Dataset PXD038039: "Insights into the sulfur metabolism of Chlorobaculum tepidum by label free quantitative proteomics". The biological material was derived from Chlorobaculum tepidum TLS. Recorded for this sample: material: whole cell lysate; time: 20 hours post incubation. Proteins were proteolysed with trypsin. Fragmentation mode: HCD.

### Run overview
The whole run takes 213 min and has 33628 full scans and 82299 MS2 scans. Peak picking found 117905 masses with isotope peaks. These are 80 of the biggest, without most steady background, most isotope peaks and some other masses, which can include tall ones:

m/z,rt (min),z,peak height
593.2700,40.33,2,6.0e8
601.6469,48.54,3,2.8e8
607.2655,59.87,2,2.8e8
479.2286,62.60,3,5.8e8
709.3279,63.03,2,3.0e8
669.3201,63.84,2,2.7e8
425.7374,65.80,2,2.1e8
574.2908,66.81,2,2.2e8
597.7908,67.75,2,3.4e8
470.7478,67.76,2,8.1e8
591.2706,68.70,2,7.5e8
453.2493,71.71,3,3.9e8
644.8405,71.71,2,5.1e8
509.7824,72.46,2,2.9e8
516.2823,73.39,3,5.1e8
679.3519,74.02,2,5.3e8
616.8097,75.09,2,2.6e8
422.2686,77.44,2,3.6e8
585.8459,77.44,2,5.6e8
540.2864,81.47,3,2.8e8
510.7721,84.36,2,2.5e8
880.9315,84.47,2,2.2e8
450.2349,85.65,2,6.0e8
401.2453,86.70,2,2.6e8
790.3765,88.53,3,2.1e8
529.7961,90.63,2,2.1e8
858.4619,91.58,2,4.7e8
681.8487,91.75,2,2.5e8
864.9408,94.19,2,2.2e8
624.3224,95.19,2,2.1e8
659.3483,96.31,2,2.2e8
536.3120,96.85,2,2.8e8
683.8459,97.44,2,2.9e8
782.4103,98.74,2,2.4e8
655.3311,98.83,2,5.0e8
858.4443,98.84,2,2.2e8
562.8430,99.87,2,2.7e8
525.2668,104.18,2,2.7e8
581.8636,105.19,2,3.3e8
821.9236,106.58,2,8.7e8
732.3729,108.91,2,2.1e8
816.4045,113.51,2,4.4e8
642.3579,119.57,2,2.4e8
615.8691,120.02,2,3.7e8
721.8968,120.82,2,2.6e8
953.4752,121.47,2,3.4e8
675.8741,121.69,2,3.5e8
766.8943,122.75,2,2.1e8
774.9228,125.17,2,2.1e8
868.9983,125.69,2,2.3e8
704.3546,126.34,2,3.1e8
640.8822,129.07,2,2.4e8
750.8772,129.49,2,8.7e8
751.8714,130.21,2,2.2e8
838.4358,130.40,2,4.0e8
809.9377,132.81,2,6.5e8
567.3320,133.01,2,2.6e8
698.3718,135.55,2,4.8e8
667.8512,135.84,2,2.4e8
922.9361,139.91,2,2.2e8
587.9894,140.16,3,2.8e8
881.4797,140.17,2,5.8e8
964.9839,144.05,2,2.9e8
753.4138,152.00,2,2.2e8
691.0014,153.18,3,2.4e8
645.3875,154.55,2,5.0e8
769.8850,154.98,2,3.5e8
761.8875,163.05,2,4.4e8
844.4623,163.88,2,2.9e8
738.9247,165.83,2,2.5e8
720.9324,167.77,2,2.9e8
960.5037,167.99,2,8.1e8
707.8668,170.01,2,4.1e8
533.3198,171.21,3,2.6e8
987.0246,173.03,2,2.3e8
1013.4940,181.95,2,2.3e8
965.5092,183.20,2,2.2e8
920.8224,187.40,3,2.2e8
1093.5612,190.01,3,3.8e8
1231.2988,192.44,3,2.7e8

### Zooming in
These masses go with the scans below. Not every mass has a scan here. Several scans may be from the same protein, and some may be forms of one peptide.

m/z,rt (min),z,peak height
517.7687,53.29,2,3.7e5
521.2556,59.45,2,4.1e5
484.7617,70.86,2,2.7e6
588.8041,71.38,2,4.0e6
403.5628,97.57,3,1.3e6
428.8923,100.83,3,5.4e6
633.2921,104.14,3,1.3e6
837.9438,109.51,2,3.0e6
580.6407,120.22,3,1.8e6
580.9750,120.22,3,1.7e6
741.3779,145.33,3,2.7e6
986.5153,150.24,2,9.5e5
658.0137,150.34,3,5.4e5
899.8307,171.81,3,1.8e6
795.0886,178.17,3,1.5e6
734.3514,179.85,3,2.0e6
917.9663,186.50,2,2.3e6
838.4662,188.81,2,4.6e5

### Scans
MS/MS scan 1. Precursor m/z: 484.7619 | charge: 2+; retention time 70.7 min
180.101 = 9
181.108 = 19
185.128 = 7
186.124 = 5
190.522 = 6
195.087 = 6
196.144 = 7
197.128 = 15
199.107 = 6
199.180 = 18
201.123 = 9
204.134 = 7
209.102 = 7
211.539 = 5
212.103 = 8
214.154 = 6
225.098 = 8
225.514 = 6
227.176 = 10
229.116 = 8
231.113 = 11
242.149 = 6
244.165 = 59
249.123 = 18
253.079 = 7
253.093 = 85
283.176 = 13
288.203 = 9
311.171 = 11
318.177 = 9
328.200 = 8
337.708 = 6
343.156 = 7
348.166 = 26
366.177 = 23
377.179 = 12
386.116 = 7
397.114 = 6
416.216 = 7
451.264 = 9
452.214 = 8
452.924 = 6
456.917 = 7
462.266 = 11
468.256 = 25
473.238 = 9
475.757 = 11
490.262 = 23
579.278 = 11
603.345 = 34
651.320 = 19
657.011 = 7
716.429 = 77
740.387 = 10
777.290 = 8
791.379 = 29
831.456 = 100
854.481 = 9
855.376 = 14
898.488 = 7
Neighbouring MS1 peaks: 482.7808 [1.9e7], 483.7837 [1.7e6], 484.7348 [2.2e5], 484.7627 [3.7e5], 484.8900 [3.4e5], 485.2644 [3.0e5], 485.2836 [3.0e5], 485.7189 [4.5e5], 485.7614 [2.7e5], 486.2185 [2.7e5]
Top candidate: HDLILSDR (99%)
Source protein: 8-amino-7-oxononanoate synthase (bioF-2, Q8KGB7)
Assignments:
831.456	y7
253.093	b2
716.429	y6
603.345	y5
348.166	b3-H2O
490.262	y4
366.177	b3
199.180	LI-CO internal
377.179	y3
475.757	precursor-H2O(2+)
227.176	LI internal
473.238	y4-NH3
201.123	LS internal
225.098	a2
229.116	DL internal

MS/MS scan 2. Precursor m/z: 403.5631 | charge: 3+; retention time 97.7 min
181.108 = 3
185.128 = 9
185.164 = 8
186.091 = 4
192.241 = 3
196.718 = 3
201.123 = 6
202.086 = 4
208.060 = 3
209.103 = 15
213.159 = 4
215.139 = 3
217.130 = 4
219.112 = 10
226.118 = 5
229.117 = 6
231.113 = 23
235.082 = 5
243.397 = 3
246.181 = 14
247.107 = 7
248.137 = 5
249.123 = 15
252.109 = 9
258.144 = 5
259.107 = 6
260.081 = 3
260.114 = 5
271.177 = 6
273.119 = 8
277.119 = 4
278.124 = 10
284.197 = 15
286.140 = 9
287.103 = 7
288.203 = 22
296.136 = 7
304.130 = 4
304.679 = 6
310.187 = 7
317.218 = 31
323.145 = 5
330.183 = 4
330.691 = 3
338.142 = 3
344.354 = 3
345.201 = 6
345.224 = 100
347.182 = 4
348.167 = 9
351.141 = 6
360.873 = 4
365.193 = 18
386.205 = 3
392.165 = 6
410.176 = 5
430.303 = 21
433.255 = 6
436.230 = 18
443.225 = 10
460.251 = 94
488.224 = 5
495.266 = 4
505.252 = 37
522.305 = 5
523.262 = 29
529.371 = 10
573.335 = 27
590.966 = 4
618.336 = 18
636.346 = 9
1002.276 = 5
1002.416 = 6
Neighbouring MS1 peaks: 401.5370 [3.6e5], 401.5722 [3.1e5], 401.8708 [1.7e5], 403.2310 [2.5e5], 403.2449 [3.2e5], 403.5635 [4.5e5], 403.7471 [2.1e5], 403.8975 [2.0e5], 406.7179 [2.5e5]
Top candidate: LNHASIIDGLR (99%)
Source protein: 8-amino-7-oxononanoate synthase (bioF-2, Q8KGB7)
Assignments:
345.224	y3
460.251	y4
505.252	b5-H2O
523.262	b5
573.335	y5
288.203	y2
365.193	b3
436.230	b4
618.336	b6-H2O
209.103	HA internal
443.225	y4-NH3
278.124	HAS-H2O internal
348.167	b3-NH3
286.140	IDG internal
252.109	NH internal
636.346	b6
296.136	HAS internal
271.177	y2-NH3
201.123	SI internal
229.117	ID internal
323.145	NHA internal
410.176	NHAS internal
495.266	a5
347.182	b3-H2O
181.108	HA-CO internal

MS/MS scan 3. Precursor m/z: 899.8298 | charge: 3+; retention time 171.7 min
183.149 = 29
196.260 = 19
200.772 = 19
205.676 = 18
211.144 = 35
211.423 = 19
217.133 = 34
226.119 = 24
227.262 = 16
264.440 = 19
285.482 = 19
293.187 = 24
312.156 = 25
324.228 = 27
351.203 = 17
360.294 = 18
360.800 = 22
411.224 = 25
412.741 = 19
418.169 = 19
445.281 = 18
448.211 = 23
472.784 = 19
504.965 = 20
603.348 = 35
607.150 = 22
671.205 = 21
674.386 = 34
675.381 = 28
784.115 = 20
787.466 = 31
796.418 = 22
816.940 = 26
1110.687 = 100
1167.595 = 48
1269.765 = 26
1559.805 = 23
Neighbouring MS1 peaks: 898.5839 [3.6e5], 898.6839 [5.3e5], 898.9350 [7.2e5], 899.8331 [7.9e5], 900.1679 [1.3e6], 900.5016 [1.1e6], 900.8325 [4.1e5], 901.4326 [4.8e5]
Top candidate: KEQPDVVVGTGGYVSAPLLLAAQLSGK (60%)
Source protein: UDP-N-acetylglucosamine--N-acetylmuramyl-(pentapeptide) pyrophosphoryl-undecaprenol N-acetylglucosamine transferase (murG, Q8KGD4), if the peptide is right
Assignments:
1110.687	y11
1167.595	b12
603.348	y6
674.386	y7
787.466	y8
324.228	PLL internal
411.224	PDVV internal
312.156	PDV internal
796.418	b7

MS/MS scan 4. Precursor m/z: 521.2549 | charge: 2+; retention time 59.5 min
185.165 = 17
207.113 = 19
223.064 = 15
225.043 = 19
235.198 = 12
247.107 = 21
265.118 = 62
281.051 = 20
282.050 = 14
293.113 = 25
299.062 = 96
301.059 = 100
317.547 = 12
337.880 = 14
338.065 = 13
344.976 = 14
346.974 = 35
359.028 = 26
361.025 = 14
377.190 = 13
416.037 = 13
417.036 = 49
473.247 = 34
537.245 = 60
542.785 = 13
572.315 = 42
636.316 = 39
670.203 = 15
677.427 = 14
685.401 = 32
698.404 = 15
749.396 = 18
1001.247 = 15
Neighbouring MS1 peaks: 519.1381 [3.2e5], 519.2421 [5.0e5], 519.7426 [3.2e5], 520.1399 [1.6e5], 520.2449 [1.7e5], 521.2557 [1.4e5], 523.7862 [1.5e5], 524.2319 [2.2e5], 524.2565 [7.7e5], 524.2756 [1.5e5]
Top candidate: EYLVNTM[Oxidation]R (70%)
Source protein: 8-amino-7-oxononanoate synthase (bioF-2, Q8KGB7), if the peptide is right
Assignments:
265.118	a2
537.245	y4
572.315	y5-CH4SO
636.316	y5
473.247	y4-CH4SO
685.401	y6-CH4SO
293.113	b2
749.396	y6

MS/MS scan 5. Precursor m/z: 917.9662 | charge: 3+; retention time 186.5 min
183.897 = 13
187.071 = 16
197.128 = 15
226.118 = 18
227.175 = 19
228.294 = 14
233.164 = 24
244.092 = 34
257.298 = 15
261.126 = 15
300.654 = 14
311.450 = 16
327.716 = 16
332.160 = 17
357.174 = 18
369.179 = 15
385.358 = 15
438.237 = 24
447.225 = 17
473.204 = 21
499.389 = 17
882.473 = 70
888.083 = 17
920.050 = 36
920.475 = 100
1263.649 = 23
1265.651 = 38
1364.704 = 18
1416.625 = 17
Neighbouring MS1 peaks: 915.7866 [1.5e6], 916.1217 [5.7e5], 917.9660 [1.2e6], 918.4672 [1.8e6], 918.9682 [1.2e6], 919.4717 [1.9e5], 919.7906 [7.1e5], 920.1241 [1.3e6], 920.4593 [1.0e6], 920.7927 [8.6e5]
Top candidate: no peptide assigned

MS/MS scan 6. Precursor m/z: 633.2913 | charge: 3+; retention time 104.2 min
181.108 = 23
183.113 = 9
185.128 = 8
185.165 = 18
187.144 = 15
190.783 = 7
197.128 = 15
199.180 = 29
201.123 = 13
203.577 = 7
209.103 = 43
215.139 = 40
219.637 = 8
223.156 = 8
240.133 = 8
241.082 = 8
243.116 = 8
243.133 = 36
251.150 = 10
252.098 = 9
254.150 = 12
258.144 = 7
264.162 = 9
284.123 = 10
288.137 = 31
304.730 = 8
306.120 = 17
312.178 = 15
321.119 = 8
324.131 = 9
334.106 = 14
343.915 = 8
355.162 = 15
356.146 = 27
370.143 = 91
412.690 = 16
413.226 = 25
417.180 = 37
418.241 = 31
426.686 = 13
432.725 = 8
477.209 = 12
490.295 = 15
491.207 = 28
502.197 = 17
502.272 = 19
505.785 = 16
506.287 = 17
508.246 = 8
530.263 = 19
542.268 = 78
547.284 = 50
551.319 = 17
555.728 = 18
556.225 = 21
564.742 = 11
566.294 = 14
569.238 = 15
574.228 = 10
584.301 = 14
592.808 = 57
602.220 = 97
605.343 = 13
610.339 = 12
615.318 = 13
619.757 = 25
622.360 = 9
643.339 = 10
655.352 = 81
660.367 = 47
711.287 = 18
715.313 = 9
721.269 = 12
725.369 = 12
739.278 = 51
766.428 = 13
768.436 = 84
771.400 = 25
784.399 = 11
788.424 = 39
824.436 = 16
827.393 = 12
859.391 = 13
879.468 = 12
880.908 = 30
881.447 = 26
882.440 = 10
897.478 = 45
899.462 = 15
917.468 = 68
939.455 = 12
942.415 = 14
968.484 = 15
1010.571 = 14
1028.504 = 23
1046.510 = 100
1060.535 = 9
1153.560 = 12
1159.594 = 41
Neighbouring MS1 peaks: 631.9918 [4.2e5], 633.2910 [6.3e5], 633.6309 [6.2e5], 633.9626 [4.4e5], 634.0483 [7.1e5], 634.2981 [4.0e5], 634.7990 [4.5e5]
Top candidate: HADYDHLEEQLETAAR (99%)
Source protein: 8-amino-7-oxononanoate synthase (bioF-2, Q8KGB7)
Assignments:
1046.510	y9
602.220	b5
370.143	b6(2+)
917.468	y8
739.278	b6
547.284	y5
660.367	y6
209.103	b2
1159.594	y10
215.139	LE-CO internal
788.424	y7
243.133	LE internal
418.241	y4
880.908	y15(2+)
491.207	b8(2+)
771.400	y7-NH3
619.757	b10(2+)
181.108	a2
1028.504	y9-H2O
556.225	b9(2+) M+1
711.287	a6
555.728	b9(2+)
306.120	b3-H2O
899.462	y8-H2O
426.686	b7(2+)
721.269	b6-H2O
251.150	HL internal
574.228	a5
643.339	y6-NH3
324.131	b3
223.156	HL-CO internal

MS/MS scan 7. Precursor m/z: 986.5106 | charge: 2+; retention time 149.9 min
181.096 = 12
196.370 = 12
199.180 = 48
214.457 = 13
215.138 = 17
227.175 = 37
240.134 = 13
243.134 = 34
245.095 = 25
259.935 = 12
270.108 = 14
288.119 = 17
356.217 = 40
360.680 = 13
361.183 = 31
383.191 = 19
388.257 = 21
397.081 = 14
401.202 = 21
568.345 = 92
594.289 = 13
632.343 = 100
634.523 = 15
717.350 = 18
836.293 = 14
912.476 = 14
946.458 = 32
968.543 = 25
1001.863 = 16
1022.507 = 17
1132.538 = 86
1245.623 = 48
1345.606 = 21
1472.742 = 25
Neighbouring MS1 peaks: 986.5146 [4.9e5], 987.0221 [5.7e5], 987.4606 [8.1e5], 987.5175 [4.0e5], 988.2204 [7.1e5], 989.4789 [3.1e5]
Top candidate: LEGTVNLIWQTGALDADR (90%)
Source protein: UDP-N-acetylglucosamine--N-acetylmuramyl-(pentapeptide) pyrophosphoryl-undecaprenol N-acetylglucosamine transferase (murG, Q8KGD4)
Assignments:
1132.538	y10
1245.623	y11
243.134	b2
946.458	y9
361.183	y3
1472.742	y13
401.202	b4
383.191	b4-H2O
717.350	y7
215.138	a2
288.119	EGT internal
270.108	EGT-H2O internal

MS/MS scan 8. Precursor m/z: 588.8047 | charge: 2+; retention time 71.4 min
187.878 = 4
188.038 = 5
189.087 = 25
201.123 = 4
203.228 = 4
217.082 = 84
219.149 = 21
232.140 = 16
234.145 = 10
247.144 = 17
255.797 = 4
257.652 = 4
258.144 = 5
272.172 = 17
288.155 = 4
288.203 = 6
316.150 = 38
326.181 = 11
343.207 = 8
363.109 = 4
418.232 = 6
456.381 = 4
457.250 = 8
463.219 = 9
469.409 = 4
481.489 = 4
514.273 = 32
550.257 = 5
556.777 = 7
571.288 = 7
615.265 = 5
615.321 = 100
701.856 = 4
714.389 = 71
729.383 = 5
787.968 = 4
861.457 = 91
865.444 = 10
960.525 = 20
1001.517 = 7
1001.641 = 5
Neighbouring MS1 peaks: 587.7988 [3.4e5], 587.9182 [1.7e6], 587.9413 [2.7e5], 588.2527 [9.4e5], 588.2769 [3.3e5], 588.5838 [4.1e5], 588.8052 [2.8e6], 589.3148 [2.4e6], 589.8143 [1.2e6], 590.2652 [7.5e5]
Top candidate: SEVFVTGNPAR (99%)
Source protein: UDP-N-acetylglucosamine--N-acetylmuramyl-(pentapeptide) pyrophosphoryl-undecaprenol N-acetylglucosamine transferase (murG, Q8KGD4)
Assignments:
615.321	y6
861.457	y8
217.082	b2
714.389	y7
316.150	b3
514.273	y5
189.087	a2
219.149	VF-CO internal
960.525	y9
247.144	VF internal
326.181	y3-NH3
463.219	b4
343.207	y3
457.250	y4
258.144	VTG internal
201.123	VT internal
288.155	a3

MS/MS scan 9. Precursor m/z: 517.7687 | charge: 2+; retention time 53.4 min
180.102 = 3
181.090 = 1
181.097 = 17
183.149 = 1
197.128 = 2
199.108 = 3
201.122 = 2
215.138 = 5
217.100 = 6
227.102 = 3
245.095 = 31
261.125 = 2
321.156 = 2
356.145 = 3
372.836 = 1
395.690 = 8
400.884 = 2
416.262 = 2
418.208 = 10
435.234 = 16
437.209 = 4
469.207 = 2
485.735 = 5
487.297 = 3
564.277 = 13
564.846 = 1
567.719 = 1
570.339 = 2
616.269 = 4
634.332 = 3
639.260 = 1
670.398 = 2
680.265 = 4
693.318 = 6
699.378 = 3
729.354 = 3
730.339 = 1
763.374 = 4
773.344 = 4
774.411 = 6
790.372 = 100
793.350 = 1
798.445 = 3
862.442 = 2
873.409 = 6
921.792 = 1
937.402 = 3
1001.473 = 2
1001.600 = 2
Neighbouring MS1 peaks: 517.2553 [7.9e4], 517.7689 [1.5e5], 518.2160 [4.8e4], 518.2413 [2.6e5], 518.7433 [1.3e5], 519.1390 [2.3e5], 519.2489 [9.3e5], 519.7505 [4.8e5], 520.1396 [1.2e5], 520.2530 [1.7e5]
Top candidate: TAVEM[Oxidation]AGALR (90%)
Source protein: 8-amino-7-oxononanoate synthase (bioF-2, Q8KGB7)
Assignments:
763.374	y7
798.445	y8-CH4SO
634.332	y6
699.378	y7-CH4SO
487.297	y5
416.262	y4
862.442	y8

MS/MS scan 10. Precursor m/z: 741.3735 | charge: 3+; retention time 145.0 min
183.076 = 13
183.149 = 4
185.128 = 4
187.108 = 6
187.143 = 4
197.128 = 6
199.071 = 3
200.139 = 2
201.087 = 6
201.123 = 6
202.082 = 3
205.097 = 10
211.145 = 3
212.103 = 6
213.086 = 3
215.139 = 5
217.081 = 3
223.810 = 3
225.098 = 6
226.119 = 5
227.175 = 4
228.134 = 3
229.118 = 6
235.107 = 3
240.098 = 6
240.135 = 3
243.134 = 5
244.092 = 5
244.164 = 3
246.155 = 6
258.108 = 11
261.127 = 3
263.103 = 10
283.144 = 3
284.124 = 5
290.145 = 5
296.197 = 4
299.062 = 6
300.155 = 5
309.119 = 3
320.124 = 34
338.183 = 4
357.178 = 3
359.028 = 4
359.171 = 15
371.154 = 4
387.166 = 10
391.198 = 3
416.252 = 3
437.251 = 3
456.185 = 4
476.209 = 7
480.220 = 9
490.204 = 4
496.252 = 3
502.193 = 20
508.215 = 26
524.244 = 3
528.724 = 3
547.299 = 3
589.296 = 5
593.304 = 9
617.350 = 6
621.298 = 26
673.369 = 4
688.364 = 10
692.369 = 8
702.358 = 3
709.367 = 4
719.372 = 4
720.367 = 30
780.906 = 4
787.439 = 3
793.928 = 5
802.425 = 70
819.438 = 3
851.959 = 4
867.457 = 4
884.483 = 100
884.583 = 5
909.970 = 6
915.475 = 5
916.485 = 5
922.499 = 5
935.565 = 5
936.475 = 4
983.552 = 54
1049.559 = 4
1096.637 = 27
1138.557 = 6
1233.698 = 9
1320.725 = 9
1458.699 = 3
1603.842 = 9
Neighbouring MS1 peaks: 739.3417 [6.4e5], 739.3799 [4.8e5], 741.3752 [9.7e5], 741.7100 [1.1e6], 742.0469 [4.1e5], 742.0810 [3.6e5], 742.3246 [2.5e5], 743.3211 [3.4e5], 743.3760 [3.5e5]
Top candidate: EAGFDVPGESHIVPVVLGEDR (99%)
Source protein: 8-amino-7-oxononanoate synthase (bioF-2, Q8KGB7)
Assignments:
884.483	y8
802.425	y15(2+)
983.552	y9
320.124	GFD internal
1096.637	y10
621.298	PGESHI internal
508.215	PGESH internal
502.193	b5-H2O
183.076	b2-H2O
258.108	b3
387.166	b4-H2O
205.097	GF internal
688.364	y6
263.103	FD internal
1603.842	y15
1320.725	y12
1233.698	y11
476.209	y4
201.087	b2
225.098	SH internal
197.128	VP internal
240.098	b3-H2O
617.350	y11(2+)
589.296	y5
290.145	y2
284.124	PGE internal
300.155	LGE internal
338.183	SHI internal
296.197	VPV internal
371.154	PGES internal
851.959	y16(2+)
867.457	y8-NH3
235.107	FD-CO internal
437.251	SHIV internal
217.081	ES internal
199.071	ES-H2O internal

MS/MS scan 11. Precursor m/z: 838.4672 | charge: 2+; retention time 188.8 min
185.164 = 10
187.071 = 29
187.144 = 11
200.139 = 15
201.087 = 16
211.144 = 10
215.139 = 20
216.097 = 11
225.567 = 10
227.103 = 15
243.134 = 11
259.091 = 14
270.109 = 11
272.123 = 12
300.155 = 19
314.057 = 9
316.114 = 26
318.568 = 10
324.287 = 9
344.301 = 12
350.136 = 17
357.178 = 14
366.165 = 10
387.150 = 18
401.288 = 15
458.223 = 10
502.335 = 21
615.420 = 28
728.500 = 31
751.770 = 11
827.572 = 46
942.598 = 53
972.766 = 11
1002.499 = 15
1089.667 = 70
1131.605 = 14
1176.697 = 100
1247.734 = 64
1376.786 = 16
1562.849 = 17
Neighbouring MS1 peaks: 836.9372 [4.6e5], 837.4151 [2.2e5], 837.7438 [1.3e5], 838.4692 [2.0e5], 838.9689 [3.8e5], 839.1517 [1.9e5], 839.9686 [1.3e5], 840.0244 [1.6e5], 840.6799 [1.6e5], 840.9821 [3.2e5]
Top candidate: IGEEASFDVILTLLR (99%)
Source protein: UDP-N-acetylglucosamine--N-acetylmuramyl-(pentapeptide) pyrophosphoryl-undecaprenol N-acetylglucosamine transferase (murG, Q8KGD4)
Assignments:
1176.697	y10
1089.667	y9
1247.734	y11
942.598	y8
827.572	y7
728.500	y6
187.071	GE internal
615.420	y5
316.114	GEE internal
502.335	y4
215.139	LT internal
300.155	b3
387.150	GEEA internal
1562.849	y14
350.136	SFD internal
1376.786	y12
201.087	EA internal
401.288	y3
259.091	EE internal
187.144	LT-CO internal

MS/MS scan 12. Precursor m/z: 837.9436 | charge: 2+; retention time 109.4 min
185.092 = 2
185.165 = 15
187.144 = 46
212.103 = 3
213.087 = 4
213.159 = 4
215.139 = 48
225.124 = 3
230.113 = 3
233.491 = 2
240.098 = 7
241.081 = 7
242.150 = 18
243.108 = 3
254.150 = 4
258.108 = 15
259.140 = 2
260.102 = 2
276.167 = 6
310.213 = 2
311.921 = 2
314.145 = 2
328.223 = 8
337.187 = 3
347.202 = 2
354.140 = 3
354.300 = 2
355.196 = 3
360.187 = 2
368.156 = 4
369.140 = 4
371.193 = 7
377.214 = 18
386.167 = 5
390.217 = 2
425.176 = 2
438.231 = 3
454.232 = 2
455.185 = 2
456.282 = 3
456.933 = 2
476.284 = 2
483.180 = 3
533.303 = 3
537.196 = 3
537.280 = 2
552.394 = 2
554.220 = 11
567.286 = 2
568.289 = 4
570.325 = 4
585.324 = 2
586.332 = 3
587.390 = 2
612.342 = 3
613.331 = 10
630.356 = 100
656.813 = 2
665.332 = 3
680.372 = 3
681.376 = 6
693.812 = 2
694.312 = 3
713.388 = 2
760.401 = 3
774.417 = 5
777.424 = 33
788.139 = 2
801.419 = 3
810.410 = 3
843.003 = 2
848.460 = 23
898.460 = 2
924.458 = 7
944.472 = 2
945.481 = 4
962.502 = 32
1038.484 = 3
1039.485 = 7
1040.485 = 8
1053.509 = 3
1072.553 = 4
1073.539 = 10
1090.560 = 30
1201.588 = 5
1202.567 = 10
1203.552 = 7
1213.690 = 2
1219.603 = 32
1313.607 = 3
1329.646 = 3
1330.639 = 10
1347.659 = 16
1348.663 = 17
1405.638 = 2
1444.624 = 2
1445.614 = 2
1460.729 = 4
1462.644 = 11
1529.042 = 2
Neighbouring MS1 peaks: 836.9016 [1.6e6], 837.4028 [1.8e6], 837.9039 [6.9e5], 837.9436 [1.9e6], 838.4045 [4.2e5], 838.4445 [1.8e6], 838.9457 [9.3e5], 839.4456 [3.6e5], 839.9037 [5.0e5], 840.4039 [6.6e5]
Top candidate: TLIQEQNAFPGVTTR (99%)
Source protein: UDP-N-acetylglucosamine--N-acetylmuramyl-(pentapeptide) pyrophosphoryl-undecaprenol N-acetylglucosamine transferase (murG, Q8KGD4)
Assignments:
630.356	y6
215.139	b2
187.144	a2
777.424	y7
1219.603	y11
962.502	y9
1090.560	y10
848.460	y8
242.150	IQ internal
377.214	y3
1348.663	y12 M+1
1347.659	y12
258.108	QE internal
1202.567	y11-NH3
613.331	y6-NH3
1330.639	y12-NH3
1073.539	y10-NH3
328.223	b3
240.098	QE-H2O internal
371.193	IQE internal
276.167	y2
386.167	QEQ internal
1201.588	y11-H2O
1072.553	y10-H2O
368.156	QEQ-H2O internal
254.150	PGV internal
945.481	y9-NH3
243.108	QN internal
230.113	QE-CO internal
665.332	y12-H2O(2+)
456.282	b4
355.196	PGVT internal
533.303	y5
760.401	y7-NH3
1329.646	y12-H2O
612.342	y6-H2O
476.284	y4
360.187	y3-NH3
259.140	y2-NH3
314.145	QNA internal
310.213	b3-H2O
898.460	b8
585.324	b5
713.388	b6

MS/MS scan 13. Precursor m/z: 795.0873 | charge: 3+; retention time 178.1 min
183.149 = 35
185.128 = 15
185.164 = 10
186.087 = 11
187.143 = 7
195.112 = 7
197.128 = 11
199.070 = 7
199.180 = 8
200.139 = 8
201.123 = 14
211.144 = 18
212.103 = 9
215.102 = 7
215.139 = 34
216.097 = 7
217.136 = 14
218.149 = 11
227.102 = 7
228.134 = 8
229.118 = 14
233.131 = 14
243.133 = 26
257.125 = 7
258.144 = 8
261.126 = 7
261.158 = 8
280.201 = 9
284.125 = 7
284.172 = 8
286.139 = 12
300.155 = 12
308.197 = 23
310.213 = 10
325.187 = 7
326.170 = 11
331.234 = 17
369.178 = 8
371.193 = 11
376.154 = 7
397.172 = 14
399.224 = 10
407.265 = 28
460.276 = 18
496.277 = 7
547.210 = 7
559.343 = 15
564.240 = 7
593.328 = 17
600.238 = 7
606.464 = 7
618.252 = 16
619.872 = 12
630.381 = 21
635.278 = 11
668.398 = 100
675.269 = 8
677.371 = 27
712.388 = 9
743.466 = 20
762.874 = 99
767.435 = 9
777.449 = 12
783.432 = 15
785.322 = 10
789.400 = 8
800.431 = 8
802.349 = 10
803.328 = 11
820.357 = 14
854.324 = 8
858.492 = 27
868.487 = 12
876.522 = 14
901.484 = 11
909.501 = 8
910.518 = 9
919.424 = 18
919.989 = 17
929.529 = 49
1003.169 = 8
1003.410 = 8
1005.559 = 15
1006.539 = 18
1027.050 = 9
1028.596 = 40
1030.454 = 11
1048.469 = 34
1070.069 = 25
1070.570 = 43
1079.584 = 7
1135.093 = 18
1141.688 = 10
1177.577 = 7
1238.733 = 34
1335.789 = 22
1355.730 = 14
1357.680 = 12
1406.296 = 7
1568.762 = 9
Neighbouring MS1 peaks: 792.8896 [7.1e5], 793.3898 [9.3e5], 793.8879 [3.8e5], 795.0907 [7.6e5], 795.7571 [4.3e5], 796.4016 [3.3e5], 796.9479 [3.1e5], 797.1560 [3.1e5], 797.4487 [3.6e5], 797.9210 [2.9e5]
Top candidate: SGGFTNAGQVEPPIVADIAVELAK (99%)
Source protein: 8-amino-7-oxononanoate synthase (bioF-2, Q8KGB7)
Assignments:
668.398	y13(2+)
929.529	y9
1028.596	y10
1048.469	b11
1238.733	y12
407.265	PPIV internal
858.492	y8
308.197	PPI internal
1335.789	y13
630.381	y6
743.466	y7
460.276	y4
919.424	b10
331.234	y3
593.328	PPIVAD internal
618.252	b7-NH3
559.343	y5
201.123	y2-NH3
820.357	b9
286.139	VAD internal
619.872	y12(2+)
300.155	ADI internal
218.149	y2
326.170	VEP internal
803.328	b9-NH3
635.278	b7
1030.454	b11-H2O
371.193	ADIA internal
310.213	PIV internal
802.349	b9-H2O
1141.688	y11
399.224	IVAD internal
910.518	y18(2+)
675.269	b8-NH3
200.139	y2-H2O
496.277	PIVAD internal
257.125	AGQ internal
547.210	b6-NH3
564.240	b6

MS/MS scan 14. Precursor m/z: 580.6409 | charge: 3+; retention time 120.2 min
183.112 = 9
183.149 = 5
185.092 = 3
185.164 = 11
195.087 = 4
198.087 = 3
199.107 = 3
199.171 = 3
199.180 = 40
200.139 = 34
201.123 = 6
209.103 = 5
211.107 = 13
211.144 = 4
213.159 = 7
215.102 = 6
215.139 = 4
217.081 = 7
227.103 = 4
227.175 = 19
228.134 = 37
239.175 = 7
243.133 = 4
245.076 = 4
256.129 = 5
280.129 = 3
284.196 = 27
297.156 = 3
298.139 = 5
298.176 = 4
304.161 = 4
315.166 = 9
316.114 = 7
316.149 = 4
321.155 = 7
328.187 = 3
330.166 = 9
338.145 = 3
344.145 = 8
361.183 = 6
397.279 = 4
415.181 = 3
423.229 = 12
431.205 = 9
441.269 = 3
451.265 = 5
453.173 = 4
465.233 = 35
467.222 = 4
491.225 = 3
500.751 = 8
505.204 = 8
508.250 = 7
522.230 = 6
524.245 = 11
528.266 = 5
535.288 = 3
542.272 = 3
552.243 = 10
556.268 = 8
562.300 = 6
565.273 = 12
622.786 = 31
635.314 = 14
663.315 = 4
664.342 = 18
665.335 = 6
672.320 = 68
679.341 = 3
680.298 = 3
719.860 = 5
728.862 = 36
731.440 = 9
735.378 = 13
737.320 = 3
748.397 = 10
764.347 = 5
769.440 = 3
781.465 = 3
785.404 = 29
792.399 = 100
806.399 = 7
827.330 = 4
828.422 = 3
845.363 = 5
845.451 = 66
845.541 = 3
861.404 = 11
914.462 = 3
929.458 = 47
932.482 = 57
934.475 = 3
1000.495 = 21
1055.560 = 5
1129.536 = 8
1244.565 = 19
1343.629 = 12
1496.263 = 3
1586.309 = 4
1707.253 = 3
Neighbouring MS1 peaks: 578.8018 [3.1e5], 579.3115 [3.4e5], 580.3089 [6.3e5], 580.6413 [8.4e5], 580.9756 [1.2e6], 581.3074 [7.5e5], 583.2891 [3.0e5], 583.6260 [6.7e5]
Top candidate: AVLIVDEAHGAGVFGER (99%)
Source protein: 8-amino-7-oxononanoate synthase (bioF-2, Q8KGB7)
Assignments:
792.399	y8
672.320	y13(2+)
929.458	y9
199.180	LI-CO internal
228.134	AGV internal
728.862	y14(2+)
465.233	y9(2+)
622.786	y12(2+)
785.404	y15(2+)
284.196	b3
1000.495	y10
227.175	LI internal
1244.565	y12
664.342	y6
735.378	y7
1343.629	y13
565.273	y11(2+)
185.164	VL-CO internal
556.268	y11-H2O(2+)
500.751	y10(2+)
1129.536	y11
344.145	VDE internal
316.114	DEA internal
508.250	y4
213.159	VL internal
217.081	DE-CO internal
215.102	VD internal
361.183	y3
719.860	y14-H2O(2+)
209.103	AH internal
304.161	y2
453.173	DEAH internal
663.315	y13-H2O(2+)
195.087	HG internal
245.076	DE internal
397.279	b4
338.145	EAH internal
441.269	LIVD internal
491.225	y4-NH3
415.181	VDEA internal
328.187	IVD internal

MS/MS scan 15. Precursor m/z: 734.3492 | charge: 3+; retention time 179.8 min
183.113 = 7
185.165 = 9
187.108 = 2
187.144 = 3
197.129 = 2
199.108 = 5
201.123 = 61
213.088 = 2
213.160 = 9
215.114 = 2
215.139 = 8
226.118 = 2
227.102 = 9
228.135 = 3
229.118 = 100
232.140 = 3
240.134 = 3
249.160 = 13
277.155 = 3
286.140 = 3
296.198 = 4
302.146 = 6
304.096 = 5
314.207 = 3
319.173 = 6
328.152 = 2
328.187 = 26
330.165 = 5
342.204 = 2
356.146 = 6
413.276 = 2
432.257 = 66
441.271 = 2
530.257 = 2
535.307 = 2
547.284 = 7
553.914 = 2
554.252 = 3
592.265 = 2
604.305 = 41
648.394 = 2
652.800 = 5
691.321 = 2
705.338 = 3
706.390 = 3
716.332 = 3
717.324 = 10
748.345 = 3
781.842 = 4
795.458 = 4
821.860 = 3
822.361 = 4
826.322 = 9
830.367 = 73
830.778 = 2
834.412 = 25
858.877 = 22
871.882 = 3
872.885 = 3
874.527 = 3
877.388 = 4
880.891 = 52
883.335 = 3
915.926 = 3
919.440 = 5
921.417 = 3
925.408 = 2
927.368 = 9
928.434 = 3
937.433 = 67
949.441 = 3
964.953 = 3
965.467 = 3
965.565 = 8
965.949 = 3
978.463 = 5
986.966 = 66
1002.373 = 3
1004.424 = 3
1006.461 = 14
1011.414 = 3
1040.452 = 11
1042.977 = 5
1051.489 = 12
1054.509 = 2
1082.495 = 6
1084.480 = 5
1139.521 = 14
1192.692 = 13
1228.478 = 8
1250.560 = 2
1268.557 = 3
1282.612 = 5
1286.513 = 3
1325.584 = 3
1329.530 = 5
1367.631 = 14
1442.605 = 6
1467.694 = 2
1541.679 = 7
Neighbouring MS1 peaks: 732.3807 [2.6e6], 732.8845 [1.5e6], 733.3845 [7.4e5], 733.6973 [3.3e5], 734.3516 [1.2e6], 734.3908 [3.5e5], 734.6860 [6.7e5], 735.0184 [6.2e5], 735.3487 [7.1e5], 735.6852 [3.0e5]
Top candidate: FRHADYDHLEEQLETAAR (30%)
Source protein: 8-amino-7-oxononanoate synthase (bioF-2, Q8KGB7), if the peptide is right
Assignments:
1541.679	b12
547.284	y5
978.463	b16(2+)
949.441	y16(2+)
530.257	y5-NH3

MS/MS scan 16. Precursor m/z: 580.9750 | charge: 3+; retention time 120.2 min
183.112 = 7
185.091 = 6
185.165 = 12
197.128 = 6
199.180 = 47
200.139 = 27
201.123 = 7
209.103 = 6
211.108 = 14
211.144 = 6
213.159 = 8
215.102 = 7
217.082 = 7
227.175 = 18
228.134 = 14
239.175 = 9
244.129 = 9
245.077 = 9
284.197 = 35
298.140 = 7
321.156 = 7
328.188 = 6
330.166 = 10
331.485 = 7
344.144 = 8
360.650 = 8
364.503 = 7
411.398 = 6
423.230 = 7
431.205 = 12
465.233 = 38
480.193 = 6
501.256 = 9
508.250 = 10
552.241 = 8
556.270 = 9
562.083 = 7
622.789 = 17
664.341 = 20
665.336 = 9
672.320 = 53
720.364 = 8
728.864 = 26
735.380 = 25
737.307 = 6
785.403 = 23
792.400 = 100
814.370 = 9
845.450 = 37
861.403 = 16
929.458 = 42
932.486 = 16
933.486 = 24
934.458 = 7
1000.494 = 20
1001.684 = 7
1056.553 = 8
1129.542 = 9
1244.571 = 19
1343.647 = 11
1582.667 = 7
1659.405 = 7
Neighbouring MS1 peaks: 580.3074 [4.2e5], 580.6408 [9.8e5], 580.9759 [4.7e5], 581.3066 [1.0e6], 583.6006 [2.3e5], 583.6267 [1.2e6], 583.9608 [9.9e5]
Top candidate: AVLIVDEAHGAGVFGER via the M+1 peak (99%)
Source protein: 8-amino-7-oxononanoate synthase (bioF-2, Q8KGB7)
Assignments:
792.400	y8
672.320	y13(2+)
199.180	LI-CO internal
929.458	y9
465.233	y9(2+)
284.197	b3
728.864	y14(2+)
735.380	y7
785.403	y15(2+)
1000.494	y10
664.341	y6
1244.571	y12
227.175	LI internal
622.789	y12(2+)
228.134	AGV internal
185.165	VL-CO internal
1343.647	y13
508.250	y4
1129.542	y11
556.270	y11-H2O(2+)
245.077	DE internal
213.159	VL internal
344.144	VDE internal
215.102	VD internal
217.082	DE-CO internal
209.103	AH internal
328.188	IVD internal

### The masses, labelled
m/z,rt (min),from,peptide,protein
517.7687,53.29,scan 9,TAVEM[Oxidation]AGALR,bioF-2
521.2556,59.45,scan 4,EYLVNTM[Oxidation]R (uncertain),"bioF-2, if the peptide is right"
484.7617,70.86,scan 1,HDLILSDR,bioF-2
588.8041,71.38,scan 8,SEVFVTGNPAR,murG
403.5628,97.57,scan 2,LNHASIIDGLR,bioF-2
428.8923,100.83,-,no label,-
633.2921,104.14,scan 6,HADYDHLEEQLETAAR,bioF-2
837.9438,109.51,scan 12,TLIQEQNAFPGVTTR,murG
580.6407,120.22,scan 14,AVLIVDEAHGAGVFGER,bioF-2
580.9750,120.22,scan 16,AVLIVDEAHGAGVFGER via the M+1 peak,bioF-2
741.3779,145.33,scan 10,EAGFDVPGESHIVPVVLGEDR,bioF-2
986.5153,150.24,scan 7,LEGTVNLIWQTGALDADR,murG
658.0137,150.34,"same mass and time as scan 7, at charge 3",LEGTVNLIWQTGALDADR,murG
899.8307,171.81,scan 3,KEQPDVVVGTGGYVSAPLLLAAQLSGK (uncertain),"murG, if the peptide is right"
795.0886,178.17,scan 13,SGGFTNAGQVEPPIVADIAVELAK,bioF-2
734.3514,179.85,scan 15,FRHADYDHLEEQLETAAR (only a guess),"bioF-2, if the peptide is right"
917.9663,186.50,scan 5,no label,-
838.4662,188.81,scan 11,IGEEASFDVILTLLR,murG

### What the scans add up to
- Scans 1, 2, 6, 9, 10, 13, 14 and 16: 7 peptides of 8-amino-7-oxononanoate synthase (bioF-2, Q8KGB7). These scans cover residues 2-25, 142-160, 171-186, 221-237 and 330-360 of its 406 residues. Scans 4 and 15 may belong here too.
- Scans 7, 8, 11 and 12: 4 peptides of UDP-N-acetylglucosamine--N-acetylmuramyl-(pentapeptide) pyrophosphoryl-undecaprenol N-acetylglucosamine transferase (murG, Q8KGD4). These scans cover residues 122-136, 160-170, 216-233 and 316-330 of its 364 residues. Scan 3 may belong here too.